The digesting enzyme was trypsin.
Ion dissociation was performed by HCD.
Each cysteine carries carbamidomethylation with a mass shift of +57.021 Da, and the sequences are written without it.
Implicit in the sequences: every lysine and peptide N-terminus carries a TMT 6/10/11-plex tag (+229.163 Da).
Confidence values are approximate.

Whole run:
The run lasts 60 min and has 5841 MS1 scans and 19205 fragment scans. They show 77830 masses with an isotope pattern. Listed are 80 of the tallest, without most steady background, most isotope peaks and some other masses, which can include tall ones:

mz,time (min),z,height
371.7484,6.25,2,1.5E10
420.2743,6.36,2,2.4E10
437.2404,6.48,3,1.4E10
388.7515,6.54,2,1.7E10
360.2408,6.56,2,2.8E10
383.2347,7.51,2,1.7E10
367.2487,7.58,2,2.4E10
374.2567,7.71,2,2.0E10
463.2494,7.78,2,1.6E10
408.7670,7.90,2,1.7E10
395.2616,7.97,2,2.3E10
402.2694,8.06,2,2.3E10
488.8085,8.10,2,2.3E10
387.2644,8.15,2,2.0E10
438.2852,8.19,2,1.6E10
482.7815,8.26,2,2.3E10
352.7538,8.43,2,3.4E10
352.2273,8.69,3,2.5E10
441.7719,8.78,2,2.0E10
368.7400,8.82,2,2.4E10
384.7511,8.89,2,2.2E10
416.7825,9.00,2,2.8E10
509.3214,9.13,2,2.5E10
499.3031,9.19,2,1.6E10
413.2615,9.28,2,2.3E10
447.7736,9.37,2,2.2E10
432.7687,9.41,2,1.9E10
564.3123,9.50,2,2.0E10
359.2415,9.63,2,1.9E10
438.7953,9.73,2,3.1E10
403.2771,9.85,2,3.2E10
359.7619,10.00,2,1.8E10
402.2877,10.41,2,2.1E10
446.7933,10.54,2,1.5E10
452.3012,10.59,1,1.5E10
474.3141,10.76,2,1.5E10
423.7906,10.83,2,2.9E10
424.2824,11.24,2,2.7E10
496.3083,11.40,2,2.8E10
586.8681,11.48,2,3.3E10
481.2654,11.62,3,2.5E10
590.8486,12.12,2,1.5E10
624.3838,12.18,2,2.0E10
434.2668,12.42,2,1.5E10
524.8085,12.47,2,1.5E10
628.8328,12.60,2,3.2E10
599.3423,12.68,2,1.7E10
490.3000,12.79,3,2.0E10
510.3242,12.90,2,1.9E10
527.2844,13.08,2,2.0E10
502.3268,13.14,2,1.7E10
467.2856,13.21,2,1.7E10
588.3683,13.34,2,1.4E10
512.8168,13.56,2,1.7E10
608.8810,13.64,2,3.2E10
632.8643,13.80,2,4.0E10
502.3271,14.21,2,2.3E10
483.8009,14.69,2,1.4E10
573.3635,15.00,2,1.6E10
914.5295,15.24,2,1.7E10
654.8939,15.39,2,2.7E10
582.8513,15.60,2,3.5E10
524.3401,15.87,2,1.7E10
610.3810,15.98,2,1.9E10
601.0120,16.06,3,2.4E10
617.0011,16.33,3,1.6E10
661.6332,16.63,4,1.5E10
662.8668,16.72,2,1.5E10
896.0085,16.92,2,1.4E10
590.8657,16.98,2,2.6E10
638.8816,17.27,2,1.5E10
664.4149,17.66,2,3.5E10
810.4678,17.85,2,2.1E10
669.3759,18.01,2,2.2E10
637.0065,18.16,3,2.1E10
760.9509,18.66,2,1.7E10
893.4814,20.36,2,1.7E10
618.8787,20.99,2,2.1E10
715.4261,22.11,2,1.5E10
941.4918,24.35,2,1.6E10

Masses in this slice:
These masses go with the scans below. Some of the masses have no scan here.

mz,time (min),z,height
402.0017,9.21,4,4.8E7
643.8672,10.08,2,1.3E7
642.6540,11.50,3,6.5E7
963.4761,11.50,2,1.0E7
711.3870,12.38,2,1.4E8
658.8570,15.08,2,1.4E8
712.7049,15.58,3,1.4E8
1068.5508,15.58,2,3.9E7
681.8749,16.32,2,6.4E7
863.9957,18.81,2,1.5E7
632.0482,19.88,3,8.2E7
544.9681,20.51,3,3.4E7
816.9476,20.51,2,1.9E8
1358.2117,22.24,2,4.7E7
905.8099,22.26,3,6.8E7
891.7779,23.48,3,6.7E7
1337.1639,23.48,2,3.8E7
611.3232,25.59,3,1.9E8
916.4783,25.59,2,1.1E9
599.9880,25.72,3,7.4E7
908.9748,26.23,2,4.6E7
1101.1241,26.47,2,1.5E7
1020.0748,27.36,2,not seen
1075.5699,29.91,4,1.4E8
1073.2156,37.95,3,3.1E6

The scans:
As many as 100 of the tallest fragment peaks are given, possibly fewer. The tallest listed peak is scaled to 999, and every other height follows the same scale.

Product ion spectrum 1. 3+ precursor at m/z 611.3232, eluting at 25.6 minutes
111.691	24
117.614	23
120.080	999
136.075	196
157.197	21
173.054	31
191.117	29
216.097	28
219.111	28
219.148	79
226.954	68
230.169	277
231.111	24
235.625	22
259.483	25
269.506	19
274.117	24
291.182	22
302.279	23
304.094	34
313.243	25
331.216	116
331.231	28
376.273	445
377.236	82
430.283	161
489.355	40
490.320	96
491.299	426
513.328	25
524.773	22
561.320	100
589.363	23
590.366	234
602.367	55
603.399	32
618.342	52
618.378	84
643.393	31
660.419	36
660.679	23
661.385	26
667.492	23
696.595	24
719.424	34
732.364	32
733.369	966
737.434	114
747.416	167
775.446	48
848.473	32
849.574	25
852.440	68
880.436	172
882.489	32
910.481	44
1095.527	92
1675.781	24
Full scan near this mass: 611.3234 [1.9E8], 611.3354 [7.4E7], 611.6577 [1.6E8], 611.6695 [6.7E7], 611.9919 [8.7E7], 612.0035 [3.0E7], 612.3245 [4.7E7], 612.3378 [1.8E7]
Best hit: TVM(ox)GDFAQFVDK (prob. 0.99)
What each peak is:
- y1, 376.273
- y2, 491.299
- y3, 590.366
- y4, 737.434
- b1, 331.216
- b2, 430.283
- b8, 1095.527
- y4-H2O, 719.424
- y5-NH3, 848.473
- int. GD, 173.054
- int. FA-CO, 191.117
- int. FA, 219.111
- F immonium, 120.080
- intact tag, 230.169

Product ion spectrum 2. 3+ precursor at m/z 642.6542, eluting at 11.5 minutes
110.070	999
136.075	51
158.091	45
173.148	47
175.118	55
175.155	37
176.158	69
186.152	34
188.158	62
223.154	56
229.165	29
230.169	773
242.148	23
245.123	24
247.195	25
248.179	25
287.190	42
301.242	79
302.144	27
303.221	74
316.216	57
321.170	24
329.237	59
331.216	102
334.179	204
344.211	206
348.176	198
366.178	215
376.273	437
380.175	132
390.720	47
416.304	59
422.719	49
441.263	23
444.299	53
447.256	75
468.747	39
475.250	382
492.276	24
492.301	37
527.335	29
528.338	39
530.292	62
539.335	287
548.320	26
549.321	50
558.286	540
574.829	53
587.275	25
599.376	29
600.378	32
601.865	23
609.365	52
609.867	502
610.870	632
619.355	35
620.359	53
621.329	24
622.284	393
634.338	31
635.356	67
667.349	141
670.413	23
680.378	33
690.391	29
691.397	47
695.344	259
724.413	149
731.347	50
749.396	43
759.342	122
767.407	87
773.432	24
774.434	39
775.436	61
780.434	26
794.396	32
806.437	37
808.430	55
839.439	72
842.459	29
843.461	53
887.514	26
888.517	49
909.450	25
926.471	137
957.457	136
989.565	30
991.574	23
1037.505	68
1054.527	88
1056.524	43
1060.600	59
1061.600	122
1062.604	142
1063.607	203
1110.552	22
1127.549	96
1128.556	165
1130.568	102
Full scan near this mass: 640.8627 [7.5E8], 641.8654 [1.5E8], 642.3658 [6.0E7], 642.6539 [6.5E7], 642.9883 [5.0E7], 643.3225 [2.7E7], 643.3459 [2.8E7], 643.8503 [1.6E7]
Best hit: NMM(ox)HIQSDNAYK (prob. 0.99)
What each peak is:
- y1, 376.273
- y2, 539.335
- y4, 724.413
- y5, 839.439
- y6, 926.471
- y7, 1054.527
- b1, 344.211
- b2, 475.250
- b3, 622.284
- b4, 759.342
- b4++, 380.175
- y6-NH3, 909.450
- y7-NH3, 1037.505
- b3-CH4SO, 558.286
- b4-CH4SO, 695.344
- b5-CH4SO, 808.430
- a1, 316.216
- a2, 447.256
- a4, 731.347
- H immonium, 110.070
- Y immonium, 136.075
- intact tag, 230.169

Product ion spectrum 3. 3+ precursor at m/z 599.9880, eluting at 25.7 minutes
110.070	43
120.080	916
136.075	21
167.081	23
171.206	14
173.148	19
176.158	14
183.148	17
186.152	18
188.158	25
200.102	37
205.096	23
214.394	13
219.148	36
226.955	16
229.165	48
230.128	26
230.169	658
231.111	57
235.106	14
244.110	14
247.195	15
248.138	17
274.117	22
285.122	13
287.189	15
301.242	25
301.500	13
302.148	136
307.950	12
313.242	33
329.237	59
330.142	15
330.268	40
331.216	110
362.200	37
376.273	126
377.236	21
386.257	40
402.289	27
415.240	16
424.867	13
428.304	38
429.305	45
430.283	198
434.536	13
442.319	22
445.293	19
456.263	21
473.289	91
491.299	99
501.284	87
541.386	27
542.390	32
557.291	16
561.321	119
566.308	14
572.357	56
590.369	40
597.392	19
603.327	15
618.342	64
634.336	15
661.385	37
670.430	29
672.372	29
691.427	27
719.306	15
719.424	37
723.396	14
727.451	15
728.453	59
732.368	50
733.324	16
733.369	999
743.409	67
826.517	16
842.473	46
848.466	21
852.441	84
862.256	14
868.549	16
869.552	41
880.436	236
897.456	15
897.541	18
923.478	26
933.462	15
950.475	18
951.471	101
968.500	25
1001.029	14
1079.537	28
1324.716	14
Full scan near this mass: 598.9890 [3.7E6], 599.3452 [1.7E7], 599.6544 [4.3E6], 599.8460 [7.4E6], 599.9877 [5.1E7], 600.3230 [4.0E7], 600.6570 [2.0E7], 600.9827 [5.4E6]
Best hit: not identified

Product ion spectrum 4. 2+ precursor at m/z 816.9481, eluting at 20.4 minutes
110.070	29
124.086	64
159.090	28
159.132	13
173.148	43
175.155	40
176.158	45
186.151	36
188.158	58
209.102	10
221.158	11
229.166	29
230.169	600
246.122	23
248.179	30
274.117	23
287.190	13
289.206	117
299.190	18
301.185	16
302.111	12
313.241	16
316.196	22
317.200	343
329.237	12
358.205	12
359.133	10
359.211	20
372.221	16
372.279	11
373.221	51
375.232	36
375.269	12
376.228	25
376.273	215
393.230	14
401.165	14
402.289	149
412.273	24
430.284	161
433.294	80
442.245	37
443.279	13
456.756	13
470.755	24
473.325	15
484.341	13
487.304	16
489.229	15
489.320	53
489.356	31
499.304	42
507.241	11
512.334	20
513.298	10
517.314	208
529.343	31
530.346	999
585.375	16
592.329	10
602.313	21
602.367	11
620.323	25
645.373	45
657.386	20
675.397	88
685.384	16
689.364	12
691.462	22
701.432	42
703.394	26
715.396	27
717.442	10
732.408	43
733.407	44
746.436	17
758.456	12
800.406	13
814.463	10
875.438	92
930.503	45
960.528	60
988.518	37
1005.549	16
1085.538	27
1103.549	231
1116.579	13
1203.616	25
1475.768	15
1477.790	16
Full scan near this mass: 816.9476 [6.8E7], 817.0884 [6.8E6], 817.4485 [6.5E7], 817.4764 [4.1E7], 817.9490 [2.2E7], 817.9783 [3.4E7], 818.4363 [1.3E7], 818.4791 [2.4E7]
Best hit: SISWDGLDPGK (prob. 0.99)
What each peak is:
- y1, 376.273
- y2, 433.294
- y3, 530.346
- y4, 645.373
- y5, 758.456
- y7, 930.503
- y8, 1116.579
- y9, 1203.616
- y9++, 602.313
- b1, 317.200
- b2, 430.284
- b3, 517.314
- b4, 703.394
- b6, 875.438
- b7, 988.518
- b8, 1103.549
- y3-H2O, 512.334
- b2-H2O, 412.273
- b3-H2O, 499.304
- b4-H2O, 685.384
- b5-H2O, 800.406
- b8-H2O, 1085.538
- a1, 289.206
- a2, 402.289
- a3, 489.320
- a4, 675.397
- a7, 960.528
- int. SW-CO, 246.122
- int. SW, 274.117
- int. WD, 302.111
- int. WDG, 359.133
- int. DGLD, 401.165
- W immonium, 159.090
- intact tag, 230.169

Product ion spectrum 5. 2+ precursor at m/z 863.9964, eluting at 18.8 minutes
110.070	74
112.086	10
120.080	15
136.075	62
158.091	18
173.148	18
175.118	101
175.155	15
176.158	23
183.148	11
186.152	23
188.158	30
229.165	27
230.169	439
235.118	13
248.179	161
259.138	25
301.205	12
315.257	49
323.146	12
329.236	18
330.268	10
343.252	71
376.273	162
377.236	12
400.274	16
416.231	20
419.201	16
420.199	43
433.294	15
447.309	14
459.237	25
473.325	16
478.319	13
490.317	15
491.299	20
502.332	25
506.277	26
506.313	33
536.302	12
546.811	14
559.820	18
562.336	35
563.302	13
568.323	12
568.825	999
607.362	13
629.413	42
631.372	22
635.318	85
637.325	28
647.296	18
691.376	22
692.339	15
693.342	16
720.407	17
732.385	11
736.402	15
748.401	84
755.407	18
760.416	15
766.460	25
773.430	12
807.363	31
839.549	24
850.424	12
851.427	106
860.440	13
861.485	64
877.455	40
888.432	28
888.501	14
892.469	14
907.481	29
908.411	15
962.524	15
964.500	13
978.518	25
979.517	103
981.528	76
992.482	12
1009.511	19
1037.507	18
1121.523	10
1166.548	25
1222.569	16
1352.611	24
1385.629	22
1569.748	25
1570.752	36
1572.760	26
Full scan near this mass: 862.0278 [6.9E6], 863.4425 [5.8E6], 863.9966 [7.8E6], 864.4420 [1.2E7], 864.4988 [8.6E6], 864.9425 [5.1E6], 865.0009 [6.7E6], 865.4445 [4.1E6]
Best hit: NDMGLQPLPVGK (prob. 0.90)
What each peak is:
- y1, 376.273
- y2, 433.294
- y4, 629.413
- y6, 839.549
- b2, 459.237
- b4, 647.296
- b6, 888.432
- a6, 860.440
- intact tag, 230.169
Probable co-eluting peptide: LYTEDWEADK, 2+, precursor 864.44. Ions: y2 491.299, b2 506.313, y3 562.336, b3 607.362, y4 691.376, b4 736.402, b5 851.427, y5 877.455, y6 992.482, b6 1037.507, y7 1121.523, b7 1166.548, y8 1222.569, b9 1352.611, y9 1385.629

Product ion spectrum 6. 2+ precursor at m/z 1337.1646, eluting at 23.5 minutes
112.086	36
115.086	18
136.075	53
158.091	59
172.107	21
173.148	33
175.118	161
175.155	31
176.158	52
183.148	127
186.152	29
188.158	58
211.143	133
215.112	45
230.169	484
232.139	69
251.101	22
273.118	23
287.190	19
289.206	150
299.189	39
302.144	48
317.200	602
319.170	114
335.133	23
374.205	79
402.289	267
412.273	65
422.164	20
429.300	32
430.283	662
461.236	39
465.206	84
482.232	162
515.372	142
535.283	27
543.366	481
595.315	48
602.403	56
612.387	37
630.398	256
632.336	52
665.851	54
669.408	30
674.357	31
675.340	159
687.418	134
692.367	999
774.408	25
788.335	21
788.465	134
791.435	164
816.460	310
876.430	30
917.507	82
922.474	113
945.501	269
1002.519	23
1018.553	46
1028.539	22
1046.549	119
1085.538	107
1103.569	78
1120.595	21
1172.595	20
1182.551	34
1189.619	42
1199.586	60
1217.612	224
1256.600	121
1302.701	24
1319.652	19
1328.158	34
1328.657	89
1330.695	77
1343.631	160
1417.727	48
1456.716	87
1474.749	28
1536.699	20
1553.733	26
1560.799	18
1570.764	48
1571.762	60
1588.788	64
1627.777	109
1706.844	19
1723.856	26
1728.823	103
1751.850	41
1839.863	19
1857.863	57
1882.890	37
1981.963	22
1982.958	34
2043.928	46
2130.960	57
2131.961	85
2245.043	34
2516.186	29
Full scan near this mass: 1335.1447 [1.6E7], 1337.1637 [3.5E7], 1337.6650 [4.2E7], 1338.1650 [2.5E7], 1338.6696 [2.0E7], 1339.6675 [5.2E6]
Best hit: SLLSGEETGNLSGNYMVPIYSGR (prob. 0.99)
What each peak is:
- y1, 175.118
- y2, 232.139
- y3, 319.170
- y4, 482.232
- y5, 595.315
- y6, 692.367
- y7, 791.435
- y8, 922.474
- y9, 1085.538
- y10, 1199.586
- y11, 1256.600
- y12, 1343.631
- y13, 1456.716
- y14, 1570.764
- y15, 1627.777
- y16, 1728.823
- y17, 1857.863
- y19, 2043.928
- y20, 2130.960
- b1, 317.200
- b2, 430.283
- b3, 543.366
- b4, 630.398
- b5, 687.418
- b6, 816.460
- b7, 945.501
- b8, 1046.549
- b9, 1103.569
- b10, 1217.612
- b11, 1330.695
- b12, 1417.727
- b13, 1474.749
- b14, 1588.788
- b15, 1751.850
- b16, 1882.890
- b17, 1981.963
- y1-NH3, 158.091
- y2-NH3, 215.112
- y3-NH3, 302.144
- y4-NH3, 465.206
- y6-H2O, 674.357
- y6-NH3, 675.340
- y7-NH3, 774.408
- y10-NH3, 1182.551
- y14-NH3, 1553.733
- y17-H2O, 1839.863
- b2-H2O, 412.273
- b4-H2O, 612.387
- b5-H2O, 669.408
- b8-H2O, 1028.539
- b14-NH3, 1571.762
- a1, 289.206
- a2, 402.289
- a3, 515.372
- a4, 602.403
- a6, 788.465
- a7, 917.507
- a8, 1018.553
- a10, 1189.619
- a11, 1302.701
- a14, 1560.799
- a15, 1723.856
- precursor-H2O++, 1328.158
- precursor-NH3++, 1328.657
- int. PI-CO, 183.148
- int. PI, 211.143
- int. YS, 251.101
- int. TGN, 273.118
- int. GNY, 335.133
- int. PIY, 374.205
- int. SGNY, 422.164
- int. PIYS, 461.236
- R-NH3 immonium, 112.086
- Y immonium, 136.075
- intact tag, 230.169
- b17 M+1, 1982.958
- y20 M+1, 2131.961

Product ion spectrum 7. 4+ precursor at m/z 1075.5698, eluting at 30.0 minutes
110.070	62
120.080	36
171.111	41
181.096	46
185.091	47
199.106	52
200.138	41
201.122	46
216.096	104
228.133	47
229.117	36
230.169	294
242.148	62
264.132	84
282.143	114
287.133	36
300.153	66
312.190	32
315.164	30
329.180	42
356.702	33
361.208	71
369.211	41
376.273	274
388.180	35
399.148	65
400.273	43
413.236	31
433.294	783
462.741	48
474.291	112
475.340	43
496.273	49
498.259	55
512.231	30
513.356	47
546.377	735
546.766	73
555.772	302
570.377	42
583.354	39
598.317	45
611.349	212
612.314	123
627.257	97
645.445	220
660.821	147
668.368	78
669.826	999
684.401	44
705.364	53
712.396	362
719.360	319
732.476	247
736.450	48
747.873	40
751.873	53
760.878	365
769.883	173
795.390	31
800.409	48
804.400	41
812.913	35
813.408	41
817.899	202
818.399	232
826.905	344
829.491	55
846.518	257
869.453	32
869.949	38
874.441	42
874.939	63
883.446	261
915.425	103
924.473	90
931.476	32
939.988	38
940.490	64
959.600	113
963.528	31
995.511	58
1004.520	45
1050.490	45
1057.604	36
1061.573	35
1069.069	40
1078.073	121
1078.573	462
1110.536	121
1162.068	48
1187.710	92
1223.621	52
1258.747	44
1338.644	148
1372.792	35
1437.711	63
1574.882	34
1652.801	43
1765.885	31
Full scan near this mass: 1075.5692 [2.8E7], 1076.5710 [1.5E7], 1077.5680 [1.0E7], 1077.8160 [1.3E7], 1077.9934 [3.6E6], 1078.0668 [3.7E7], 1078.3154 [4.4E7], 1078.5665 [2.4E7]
Best hit: MIQTPDADLDVTNIIQADEPTTLTTNALDLNSVLGK (prob. 0.90)
What each peak is:
- y1, 376.273
- y2, 433.294
- y3, 546.377
- y4, 645.445
- y5, 732.476
- y6, 846.518
- y7, 959.600
- y9, 1187.710
- y10, 1258.747
- y11, 1372.792
- y13, 1574.882
- b1, 361.208
- b2, 474.291
- y6-NH3, 829.491
- y8-NH3, 1057.604
- int. TNA, 287.133
- int. ADL, 300.153
- int. VTN, 315.164
- int. TNI, 329.180
- int. TTNA, 388.180
- int. PDAD, 399.148
- int. PTTL, 413.236
- int. PDADL, 512.231
- int. PDADLD, 627.257
- intact tag, 230.169

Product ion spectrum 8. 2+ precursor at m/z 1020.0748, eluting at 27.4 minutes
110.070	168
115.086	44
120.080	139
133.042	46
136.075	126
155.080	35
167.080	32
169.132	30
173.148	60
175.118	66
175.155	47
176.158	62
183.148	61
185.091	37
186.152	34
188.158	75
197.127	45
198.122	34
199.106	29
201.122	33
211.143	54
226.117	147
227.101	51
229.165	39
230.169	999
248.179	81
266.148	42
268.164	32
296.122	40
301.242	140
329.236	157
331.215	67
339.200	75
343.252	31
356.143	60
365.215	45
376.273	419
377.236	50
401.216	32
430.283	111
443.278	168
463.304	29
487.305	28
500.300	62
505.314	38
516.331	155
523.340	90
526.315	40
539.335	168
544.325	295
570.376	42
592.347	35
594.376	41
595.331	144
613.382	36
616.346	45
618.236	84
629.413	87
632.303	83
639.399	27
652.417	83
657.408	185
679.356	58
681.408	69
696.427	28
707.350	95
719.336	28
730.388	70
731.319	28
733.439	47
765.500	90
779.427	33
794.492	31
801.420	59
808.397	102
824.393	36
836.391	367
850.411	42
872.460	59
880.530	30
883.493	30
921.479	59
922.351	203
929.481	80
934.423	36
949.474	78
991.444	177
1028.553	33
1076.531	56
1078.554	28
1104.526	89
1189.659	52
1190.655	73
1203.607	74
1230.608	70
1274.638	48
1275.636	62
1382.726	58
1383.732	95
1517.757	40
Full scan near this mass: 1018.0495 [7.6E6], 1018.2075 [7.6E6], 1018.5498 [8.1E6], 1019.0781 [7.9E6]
Best hit: VNTLPEEFDLLYK (prob. 0.99)
What each peak is:
- y1, 376.273
- y2, 539.335
- y3, 652.417
- y4, 765.500
- y5, 880.530
- y9, 1382.726
- b1, 329.236
- b2, 443.278
- b3, 544.325
- b4, 657.408
- b9, 1274.638
- b3-H2O, 526.315
- b4-H2O, 639.399
- a1, 301.242
- a3, 516.331
- a4, 629.413
- int. PEE, 356.143
- int. PEEFD, 618.236
- int. PEEFDL, 731.319
- F immonium, 120.080
- Y immonium, 136.075
- intact tag, 230.169
- b9 M+1, 1275.636
- y9 M+1, 1383.732

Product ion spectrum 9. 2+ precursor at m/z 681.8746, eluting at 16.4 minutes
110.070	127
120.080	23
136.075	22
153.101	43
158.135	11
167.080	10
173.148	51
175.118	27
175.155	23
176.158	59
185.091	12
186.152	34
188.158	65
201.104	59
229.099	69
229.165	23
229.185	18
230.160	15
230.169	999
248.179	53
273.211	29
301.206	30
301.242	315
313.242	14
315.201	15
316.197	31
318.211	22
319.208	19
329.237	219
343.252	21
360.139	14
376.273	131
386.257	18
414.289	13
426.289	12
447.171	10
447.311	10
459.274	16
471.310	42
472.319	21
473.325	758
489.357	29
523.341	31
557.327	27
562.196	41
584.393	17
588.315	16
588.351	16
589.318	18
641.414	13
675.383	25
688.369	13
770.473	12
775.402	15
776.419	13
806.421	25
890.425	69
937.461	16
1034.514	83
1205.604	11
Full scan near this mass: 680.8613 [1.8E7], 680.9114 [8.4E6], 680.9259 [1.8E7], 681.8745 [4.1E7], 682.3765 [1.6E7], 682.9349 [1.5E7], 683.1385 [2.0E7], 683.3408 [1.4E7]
Best hit: VPMMSDPK (prob. 0.99)
What each peak is:
- y1, 376.273
- y2, 473.325
- y3, 588.351
- y4, 675.383
- y5, 806.421
- y6, 937.461
- y7, 1034.514
- b1, 329.237
- b2, 426.289
- b3, 557.327
- b4, 688.369
- b5, 775.402
- b6, 890.425
- a1, 301.242
- int. PM-CO, 201.104
- int. PM, 229.099
- int. PMM, 360.139
- int. PMMS, 447.171
- int. PMMSD, 562.196
- intact tag, 230.169

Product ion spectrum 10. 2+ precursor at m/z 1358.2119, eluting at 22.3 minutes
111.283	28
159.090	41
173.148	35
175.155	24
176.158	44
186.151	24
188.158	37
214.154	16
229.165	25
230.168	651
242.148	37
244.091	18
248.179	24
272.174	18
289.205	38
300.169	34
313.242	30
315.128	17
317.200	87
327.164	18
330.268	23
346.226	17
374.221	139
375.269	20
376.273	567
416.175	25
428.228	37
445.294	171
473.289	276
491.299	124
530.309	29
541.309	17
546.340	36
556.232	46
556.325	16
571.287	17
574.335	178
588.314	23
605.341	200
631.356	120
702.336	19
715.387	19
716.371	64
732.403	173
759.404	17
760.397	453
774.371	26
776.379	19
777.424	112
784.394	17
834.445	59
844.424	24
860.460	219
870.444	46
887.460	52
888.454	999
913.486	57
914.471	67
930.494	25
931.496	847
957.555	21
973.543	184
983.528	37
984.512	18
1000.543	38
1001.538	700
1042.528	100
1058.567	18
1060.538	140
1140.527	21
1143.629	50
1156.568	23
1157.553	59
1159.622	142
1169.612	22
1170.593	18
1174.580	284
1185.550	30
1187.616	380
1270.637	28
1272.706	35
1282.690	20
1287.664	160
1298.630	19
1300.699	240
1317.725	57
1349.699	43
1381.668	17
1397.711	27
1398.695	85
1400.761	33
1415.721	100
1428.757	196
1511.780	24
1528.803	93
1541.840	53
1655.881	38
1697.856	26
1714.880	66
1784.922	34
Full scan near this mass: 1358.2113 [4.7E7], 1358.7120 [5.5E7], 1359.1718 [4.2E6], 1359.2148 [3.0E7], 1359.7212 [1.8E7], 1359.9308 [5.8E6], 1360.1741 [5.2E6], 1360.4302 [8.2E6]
Best hit: SGVTGEQIWLQINEPTQNDK (prob. 0.99)
What each peak is:
- y1, 376.273
- y2, 491.299
- y3, 605.341
- y5, 834.445
- y6, 931.496
- y7, 1060.538
- y8, 1174.580
- y9, 1287.664
- y10, 1415.721
- y11, 1528.803
- y12, 1714.880
- b1, 317.200
- b2, 374.221
- b3, 473.289
- b4, 574.335
- b5, 631.356
- b6, 760.397
- b7, 888.454
- b8, 1001.538
- b9, 1187.616
- b10, 1300.699
- b11, 1428.757
- b12, 1541.840
- b13, 1655.881
- b14, 1784.922
- y3-NH3, 588.314
- y4-H2O, 715.387
- y4-NH3, 716.371
- y6-H2O, 913.486
- y6-NH3, 914.471
- y7-H2O, 1042.528
- y8-H2O, 1156.568
- y8-NH3, 1157.553
- y9-NH3, 1270.637
- y10-H2O, 1397.711
- y10-NH3, 1398.695
- y11-NH3, 1511.780
- y12-NH3, 1697.856
- b4-H2O, 556.325
- b7-H2O, 870.444
- b8-H2O, 983.528
- b8-NH3, 984.512
- b9-H2O, 1169.612
- b9-NH3, 1170.593
- b10-H2O, 1282.690
- a1, 289.205
- a2, 346.226
- a3, 445.294
- a4, 546.340
- a6, 732.403
- a7, 860.460
- a8, 973.543
- a9, 1159.622
- a10, 1272.706
- a11, 1400.761
- precursor-NH3++, 1349.699
- int. QI-CO, 214.154
- int. QI, 242.148
- int. NE, 244.091
- int. IW-CO, 272.174
- int. IW, 300.169
- int. GEQ, 315.128
- int. PTQ, 327.164
- int. TGEQ, 416.175
- int. QIW, 428.228
- int. QIWL, 541.309
- int. PTQND, 556.232
- W immonium, 159.090
- intact tag, 230.168

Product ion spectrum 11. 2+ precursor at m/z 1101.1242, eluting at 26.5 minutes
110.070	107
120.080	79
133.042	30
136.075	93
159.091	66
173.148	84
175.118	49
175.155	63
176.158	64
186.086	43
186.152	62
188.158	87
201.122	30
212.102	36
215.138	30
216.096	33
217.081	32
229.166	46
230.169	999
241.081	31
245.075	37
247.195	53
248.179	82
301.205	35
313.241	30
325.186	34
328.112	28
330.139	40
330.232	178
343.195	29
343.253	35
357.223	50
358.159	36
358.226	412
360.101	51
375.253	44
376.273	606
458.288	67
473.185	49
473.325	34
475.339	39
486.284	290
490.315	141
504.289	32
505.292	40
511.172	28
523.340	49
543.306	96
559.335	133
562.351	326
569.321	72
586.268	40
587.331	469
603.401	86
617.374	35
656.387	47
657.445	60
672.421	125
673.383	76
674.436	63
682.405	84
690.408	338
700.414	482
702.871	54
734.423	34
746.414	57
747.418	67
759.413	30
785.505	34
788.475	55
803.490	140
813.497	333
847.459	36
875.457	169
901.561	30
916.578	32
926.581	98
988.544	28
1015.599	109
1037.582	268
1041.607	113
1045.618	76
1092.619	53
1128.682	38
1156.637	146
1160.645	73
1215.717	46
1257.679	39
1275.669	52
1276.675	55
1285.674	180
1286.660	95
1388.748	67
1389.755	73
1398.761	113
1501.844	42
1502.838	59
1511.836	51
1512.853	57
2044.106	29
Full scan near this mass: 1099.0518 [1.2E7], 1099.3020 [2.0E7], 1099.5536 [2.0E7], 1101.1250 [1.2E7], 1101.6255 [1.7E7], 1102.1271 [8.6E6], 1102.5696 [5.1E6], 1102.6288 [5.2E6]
Best hit: QQTIILDDELIQWK (prob. 0.99)
What each peak is:
- y1, 376.273
- y2, 562.351
- y3, 690.408
- y4, 803.490
- y5, 916.578
- y6, 1045.618
- y7, 1160.645
- y8, 1275.669
- y9, 1388.748
- y10, 1501.844
- b1, 358.226
- b2, 486.284
- b3, 587.331
- b4, 700.414
- b5, 813.497
- b6, 926.581
- b7, 1041.607
- b8, 1156.637
- b9, 1285.674
- b10, 1398.761
- b11, 1511.836
- y3-NH3, 673.383
- b3-H2O, 569.321
- b4-H2O, 682.405
- a1, 330.232
- a2, 458.288
- a3, 559.335
- a4, 672.421
- a5, 785.505
- a9, 1257.679
- precursor-NH3++, 1092.619
- int. TI, 215.138
- int. DE-CO, 217.081
- int. DE, 245.075
- int. QTI-H2O, 325.186
- int. QTI, 343.195
- int. DEL, 358.159
- int. DDE, 360.101
- int. LDDE, 473.185
- W immonium, 159.091
- intact tag, 230.169
- y8 M+1, 1276.675
- y9 M+1, 1389.755
- y10 M+1, 1502.838

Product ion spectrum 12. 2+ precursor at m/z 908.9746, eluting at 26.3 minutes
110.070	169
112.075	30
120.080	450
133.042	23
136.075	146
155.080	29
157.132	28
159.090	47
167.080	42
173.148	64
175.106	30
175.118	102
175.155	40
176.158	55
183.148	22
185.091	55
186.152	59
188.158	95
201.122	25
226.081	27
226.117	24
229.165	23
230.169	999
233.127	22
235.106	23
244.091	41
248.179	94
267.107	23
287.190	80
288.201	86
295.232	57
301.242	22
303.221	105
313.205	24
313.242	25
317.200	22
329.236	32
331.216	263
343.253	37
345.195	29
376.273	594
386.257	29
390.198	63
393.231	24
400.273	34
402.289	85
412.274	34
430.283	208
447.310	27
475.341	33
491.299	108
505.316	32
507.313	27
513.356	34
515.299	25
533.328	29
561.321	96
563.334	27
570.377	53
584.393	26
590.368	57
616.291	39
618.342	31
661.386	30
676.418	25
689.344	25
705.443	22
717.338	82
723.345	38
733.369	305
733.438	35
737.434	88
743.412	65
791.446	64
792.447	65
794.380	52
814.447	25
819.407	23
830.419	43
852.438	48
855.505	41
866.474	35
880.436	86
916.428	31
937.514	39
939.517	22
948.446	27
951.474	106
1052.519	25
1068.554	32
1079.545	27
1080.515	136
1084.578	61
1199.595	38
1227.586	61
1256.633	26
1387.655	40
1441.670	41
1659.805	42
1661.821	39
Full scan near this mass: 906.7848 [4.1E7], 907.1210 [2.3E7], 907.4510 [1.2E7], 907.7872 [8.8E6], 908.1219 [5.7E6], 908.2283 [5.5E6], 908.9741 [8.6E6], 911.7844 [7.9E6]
Compared with scan 1, this peptide measures about 15.01 Da lighter. The peaks in common include that scan's b1, b2, y1, y2, y3 and y4. Moved by the same mass: that scan's b8 to 1080.515.
Best hit: TVMGDFAQ(deam)FVDK (prob. 0.99)
What each peak is:
- y1, 376.273
- y2, 491.299
- y3, 590.368
- y4, 737.434
- y5, 866.474
- y6, 937.514
- y7, 1084.578
- y8, 1199.595
- y9, 1256.633
- y10, 1387.655
- b1, 331.216
- b2, 430.283
- b3, 561.321
- b4, 618.342
- b5, 733.369
- b6, 880.436
- b7, 951.474
- b8, 1080.515
- b9, 1227.586
- b11, 1441.670
- b2-H2O, 412.274
- a1, 303.221
- a2, 402.289
- a3, 533.328
- a6, 852.438
- a8, 1052.519
- F immonium, 120.080
- intact tag, 230.169

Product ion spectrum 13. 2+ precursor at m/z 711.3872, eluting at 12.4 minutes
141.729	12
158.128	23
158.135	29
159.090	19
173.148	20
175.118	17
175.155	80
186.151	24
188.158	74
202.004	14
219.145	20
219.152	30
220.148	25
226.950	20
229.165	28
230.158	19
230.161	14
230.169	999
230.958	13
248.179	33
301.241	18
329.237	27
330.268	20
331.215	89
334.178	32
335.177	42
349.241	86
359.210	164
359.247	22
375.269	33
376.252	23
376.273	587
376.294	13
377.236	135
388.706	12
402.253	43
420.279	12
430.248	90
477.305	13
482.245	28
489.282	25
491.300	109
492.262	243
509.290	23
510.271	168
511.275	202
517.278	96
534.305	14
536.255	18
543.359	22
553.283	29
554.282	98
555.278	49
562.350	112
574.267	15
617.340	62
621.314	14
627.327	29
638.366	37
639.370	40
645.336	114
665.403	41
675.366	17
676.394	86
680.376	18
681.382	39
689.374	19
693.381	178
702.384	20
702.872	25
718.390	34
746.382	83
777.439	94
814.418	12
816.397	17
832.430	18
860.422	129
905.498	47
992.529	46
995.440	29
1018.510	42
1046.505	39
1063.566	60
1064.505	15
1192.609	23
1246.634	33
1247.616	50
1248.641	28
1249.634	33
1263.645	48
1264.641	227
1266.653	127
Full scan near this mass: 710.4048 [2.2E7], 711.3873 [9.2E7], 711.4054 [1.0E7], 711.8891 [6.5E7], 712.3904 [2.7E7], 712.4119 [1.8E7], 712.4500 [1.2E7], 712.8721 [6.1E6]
Best hit: EASQTNWK (prob. 0.99)
What each peak is:
- y1, 376.273
- y2, 562.350
- y3, 676.394
- y4, 777.439
- y5, 905.498
- y6, 992.529
- y7, 1063.566
- b1, 359.210
- b2, 430.248
- b3, 517.278
- b4, 645.336
- b5, 746.382
- b6, 860.422
- b7, 1046.505
- y1-NH3, 359.247
- b4-H2O, 627.327
- a1, 331.215
- a2, 402.253
- a3, 489.282
- a4, 617.340
- a5, 718.390
- a6, 832.430
- a7, 1018.510
- precursor-H2O++, 702.384
- precursor-NH3++, 702.872
- W immonium, 159.090
- intact tag, 230.169

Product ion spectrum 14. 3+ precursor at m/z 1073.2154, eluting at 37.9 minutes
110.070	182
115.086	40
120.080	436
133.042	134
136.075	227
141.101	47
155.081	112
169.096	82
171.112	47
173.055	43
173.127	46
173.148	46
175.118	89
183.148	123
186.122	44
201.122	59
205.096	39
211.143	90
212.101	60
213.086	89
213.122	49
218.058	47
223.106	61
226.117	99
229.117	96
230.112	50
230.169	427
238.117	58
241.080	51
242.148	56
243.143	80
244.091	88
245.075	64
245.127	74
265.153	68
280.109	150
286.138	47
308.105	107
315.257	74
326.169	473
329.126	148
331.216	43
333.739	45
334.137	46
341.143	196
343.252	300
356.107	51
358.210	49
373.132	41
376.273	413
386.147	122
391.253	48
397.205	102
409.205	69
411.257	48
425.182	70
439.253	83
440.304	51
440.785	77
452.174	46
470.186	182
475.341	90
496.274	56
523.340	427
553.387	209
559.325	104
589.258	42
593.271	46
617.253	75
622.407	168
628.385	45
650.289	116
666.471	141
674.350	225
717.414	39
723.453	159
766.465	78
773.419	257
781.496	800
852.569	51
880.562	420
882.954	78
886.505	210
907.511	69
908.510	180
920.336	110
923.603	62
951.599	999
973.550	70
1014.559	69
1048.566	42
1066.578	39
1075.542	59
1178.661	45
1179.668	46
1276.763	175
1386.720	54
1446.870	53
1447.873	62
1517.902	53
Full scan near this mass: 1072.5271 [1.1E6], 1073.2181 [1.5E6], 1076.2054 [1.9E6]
Best hit: LPIIDVAPLDIGAPDQEFGM(ox)DIGPACFV with an M+2 precursor (prob. 0.60); or LPIIDVAPLDIGAP(ox)DQEFGMDIGPACFV with an M+2 precursor (prob. 0.25)
What each peak is (first sequence):
- y2, 265.153
- y3, 425.182
- y5, 593.271
- y6, 650.289
- b1, 343.252
- b2, 440.304
- b3, 553.387
- b4, 666.471
- b5, 781.496
- b6, 880.562
- b7, 951.599
- b10, 1276.763
- b12, 1446.870
- b13, 1517.902
- a1, 315.257
- a6, 852.569
- a7, 923.603
- int. GAP, 226.117
- int. IGA, 242.148
- int. DVA, 286.138
- int. PLD, 326.169
- int. PAC, 329.126
- int. EFG, 334.137
- int. PDQ, 341.143
- int. DQE, 373.132
- int. GPAC, 386.147
- int. APLD, 397.205
- int. PIID, 439.253
- int. PDQE, 470.186
- int. PLDIG, 496.274
- int. PDQEF, 617.253
- F immonium, 120.080
- C(cam) immonium, 133.042
- intact tag, 230.169
- b12 M+1, 1447.873

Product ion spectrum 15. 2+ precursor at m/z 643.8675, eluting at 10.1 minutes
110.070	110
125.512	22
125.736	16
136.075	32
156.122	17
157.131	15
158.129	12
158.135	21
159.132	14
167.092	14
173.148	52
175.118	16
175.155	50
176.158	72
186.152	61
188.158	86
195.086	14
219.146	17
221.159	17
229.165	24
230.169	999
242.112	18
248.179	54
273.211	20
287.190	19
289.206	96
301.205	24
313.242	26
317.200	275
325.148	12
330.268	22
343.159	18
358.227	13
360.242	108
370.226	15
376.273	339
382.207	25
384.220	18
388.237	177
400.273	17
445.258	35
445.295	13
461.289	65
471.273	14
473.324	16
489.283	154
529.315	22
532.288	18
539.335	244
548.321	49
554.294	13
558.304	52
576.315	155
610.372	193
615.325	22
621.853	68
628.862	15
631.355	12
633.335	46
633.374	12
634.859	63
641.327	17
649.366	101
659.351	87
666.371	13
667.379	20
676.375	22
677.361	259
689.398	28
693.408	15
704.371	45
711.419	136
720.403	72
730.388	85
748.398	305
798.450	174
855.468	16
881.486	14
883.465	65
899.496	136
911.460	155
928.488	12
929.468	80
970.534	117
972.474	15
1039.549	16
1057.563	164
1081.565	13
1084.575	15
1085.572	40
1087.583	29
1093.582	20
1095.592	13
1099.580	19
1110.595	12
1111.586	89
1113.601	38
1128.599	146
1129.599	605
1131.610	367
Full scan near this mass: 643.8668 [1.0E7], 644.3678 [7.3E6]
Best hit: SATSTAYK (prob. 0.99)
What each peak is:
- y1, 376.273
- y2, 539.335
- y3, 610.372
- y4, 711.419
- y5, 798.450
- y6, 899.496
- y7, 970.534
- b1, 317.200
- b2, 388.237
- b3, 489.283
- b4, 576.315
- b5, 677.361
- b6, 748.398
- b7, 911.460
- y4-H2O, 693.408
- y6-H2O, 881.486
- b2-H2O, 370.226
- b3-H2O, 471.273
- b4-H2O, 558.304
- b5-H2O, 659.351
- b6-H2O, 730.388
- a1, 289.206
- a2, 360.242
- a3, 461.289
- a4, 548.321
- a5, 649.366
- a6, 720.403
- a7, 883.465
- precursor-H2O++, 634.859
- Y immonium, 136.075
- intact tag, 230.169

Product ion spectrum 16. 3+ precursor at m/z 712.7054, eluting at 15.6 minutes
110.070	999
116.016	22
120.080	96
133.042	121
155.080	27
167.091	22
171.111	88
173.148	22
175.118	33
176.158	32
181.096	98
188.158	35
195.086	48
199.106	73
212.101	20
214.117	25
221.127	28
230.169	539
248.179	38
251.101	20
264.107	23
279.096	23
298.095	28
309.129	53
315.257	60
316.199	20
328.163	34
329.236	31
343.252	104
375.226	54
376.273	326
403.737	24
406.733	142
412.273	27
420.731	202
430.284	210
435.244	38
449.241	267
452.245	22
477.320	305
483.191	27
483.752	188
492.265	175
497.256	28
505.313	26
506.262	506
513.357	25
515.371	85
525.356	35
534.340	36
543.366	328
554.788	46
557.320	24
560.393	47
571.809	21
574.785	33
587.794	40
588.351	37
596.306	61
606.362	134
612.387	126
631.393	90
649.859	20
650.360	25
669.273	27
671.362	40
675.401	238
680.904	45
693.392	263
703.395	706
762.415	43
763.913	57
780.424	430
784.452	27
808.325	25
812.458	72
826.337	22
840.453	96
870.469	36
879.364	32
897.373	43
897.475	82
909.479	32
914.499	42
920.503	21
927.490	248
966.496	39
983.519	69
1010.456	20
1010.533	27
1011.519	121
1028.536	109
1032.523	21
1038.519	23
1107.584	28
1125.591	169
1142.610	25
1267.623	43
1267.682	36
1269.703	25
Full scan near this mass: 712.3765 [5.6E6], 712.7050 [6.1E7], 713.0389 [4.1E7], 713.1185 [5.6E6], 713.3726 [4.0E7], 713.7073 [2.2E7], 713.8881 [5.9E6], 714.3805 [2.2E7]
Best hit: ISLCHGNPTFSSETK (prob. 0.99)
What each peak is:
- y1, 376.273
- y2, 477.320
- y3, 606.362
- y4, 693.392
- y5, 780.424
- y6, 927.490
- y7, 1028.536
- y8, 1125.591
- b1, 343.252
- b2, 430.284
- b3, 543.366
- b4, 703.395
- b5, 840.453
- b5++, 420.731
- b6, 897.475
- b6++, 449.241
- b7, 1011.519
- b7++, 506.262
- b8++, 554.788
- y3-H2O, 588.351
- y5-H2O, 762.415
- y6-H2O, 909.479
- y7-H2O, 1010.533
- y8-H2O, 1107.584
- b2-H2O, 412.273
- b3-H2O, 525.356
- b7-H2O++, 497.256
- b9-H2O++, 596.306
- a1, 315.257
- a3, 515.371
- a4, 675.401
- a5, 812.458
- a7, 983.519
- int. HG-CO, 167.091
- int. PT-CO, 171.111
- int. PT-H2O, 181.096
- int. HG, 195.086
- int. PT, 199.106
- int. NP, 212.101
- int. CH, 298.095
- int. HGN, 309.129
- H immonium, 110.070
- F immonium, 120.080
- C(cam) immonium, 133.042
- intact tag, 230.169

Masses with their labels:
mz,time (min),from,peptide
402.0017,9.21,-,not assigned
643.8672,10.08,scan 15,SATSTAYK
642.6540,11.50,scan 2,NMM(ox)HIQSDNAYK
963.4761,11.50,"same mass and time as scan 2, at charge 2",NMM(ox)HIQSDNAYK
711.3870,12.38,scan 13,EASQTNWK
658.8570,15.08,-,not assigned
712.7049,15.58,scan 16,ISLCHGNPTFSSETK
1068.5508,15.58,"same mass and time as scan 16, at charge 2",ISLCHGNPTFSSETK
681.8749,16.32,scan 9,VPMMSDPK
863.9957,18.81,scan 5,NDMGLQPLPVGK
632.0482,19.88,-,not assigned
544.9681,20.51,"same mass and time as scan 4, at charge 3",SISWDGLDPGK
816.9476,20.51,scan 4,SISWDGLDPGK
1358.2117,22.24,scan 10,SGVTGEQIWLQINEPTQNDK
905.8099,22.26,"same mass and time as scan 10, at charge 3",SGVTGEQIWLQINEPTQNDK
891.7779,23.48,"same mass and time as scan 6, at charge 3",SLLSGEETGNLSGNYMVPIYSGR
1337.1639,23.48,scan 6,SLLSGEETGNLSGNYMVPIYSGR
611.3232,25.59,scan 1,TVM(ox)GDFAQFVDK
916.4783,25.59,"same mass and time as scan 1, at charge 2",TVM(ox)GDFAQFVDK
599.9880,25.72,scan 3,not assigned
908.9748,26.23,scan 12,TVMGDFAQ(deam)FVDK
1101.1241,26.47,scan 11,QQTIILDDELIQWK
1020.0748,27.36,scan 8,VNTLPEEFDLLYK
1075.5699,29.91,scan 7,MIQTPDADLDVTNIIQADEPTTLTTNALDLNSVLGK
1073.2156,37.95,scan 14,LPIIDVAPLDIGAPDQEFGM(ox)DIGPACFV with an M+2 precursor (site uncertain)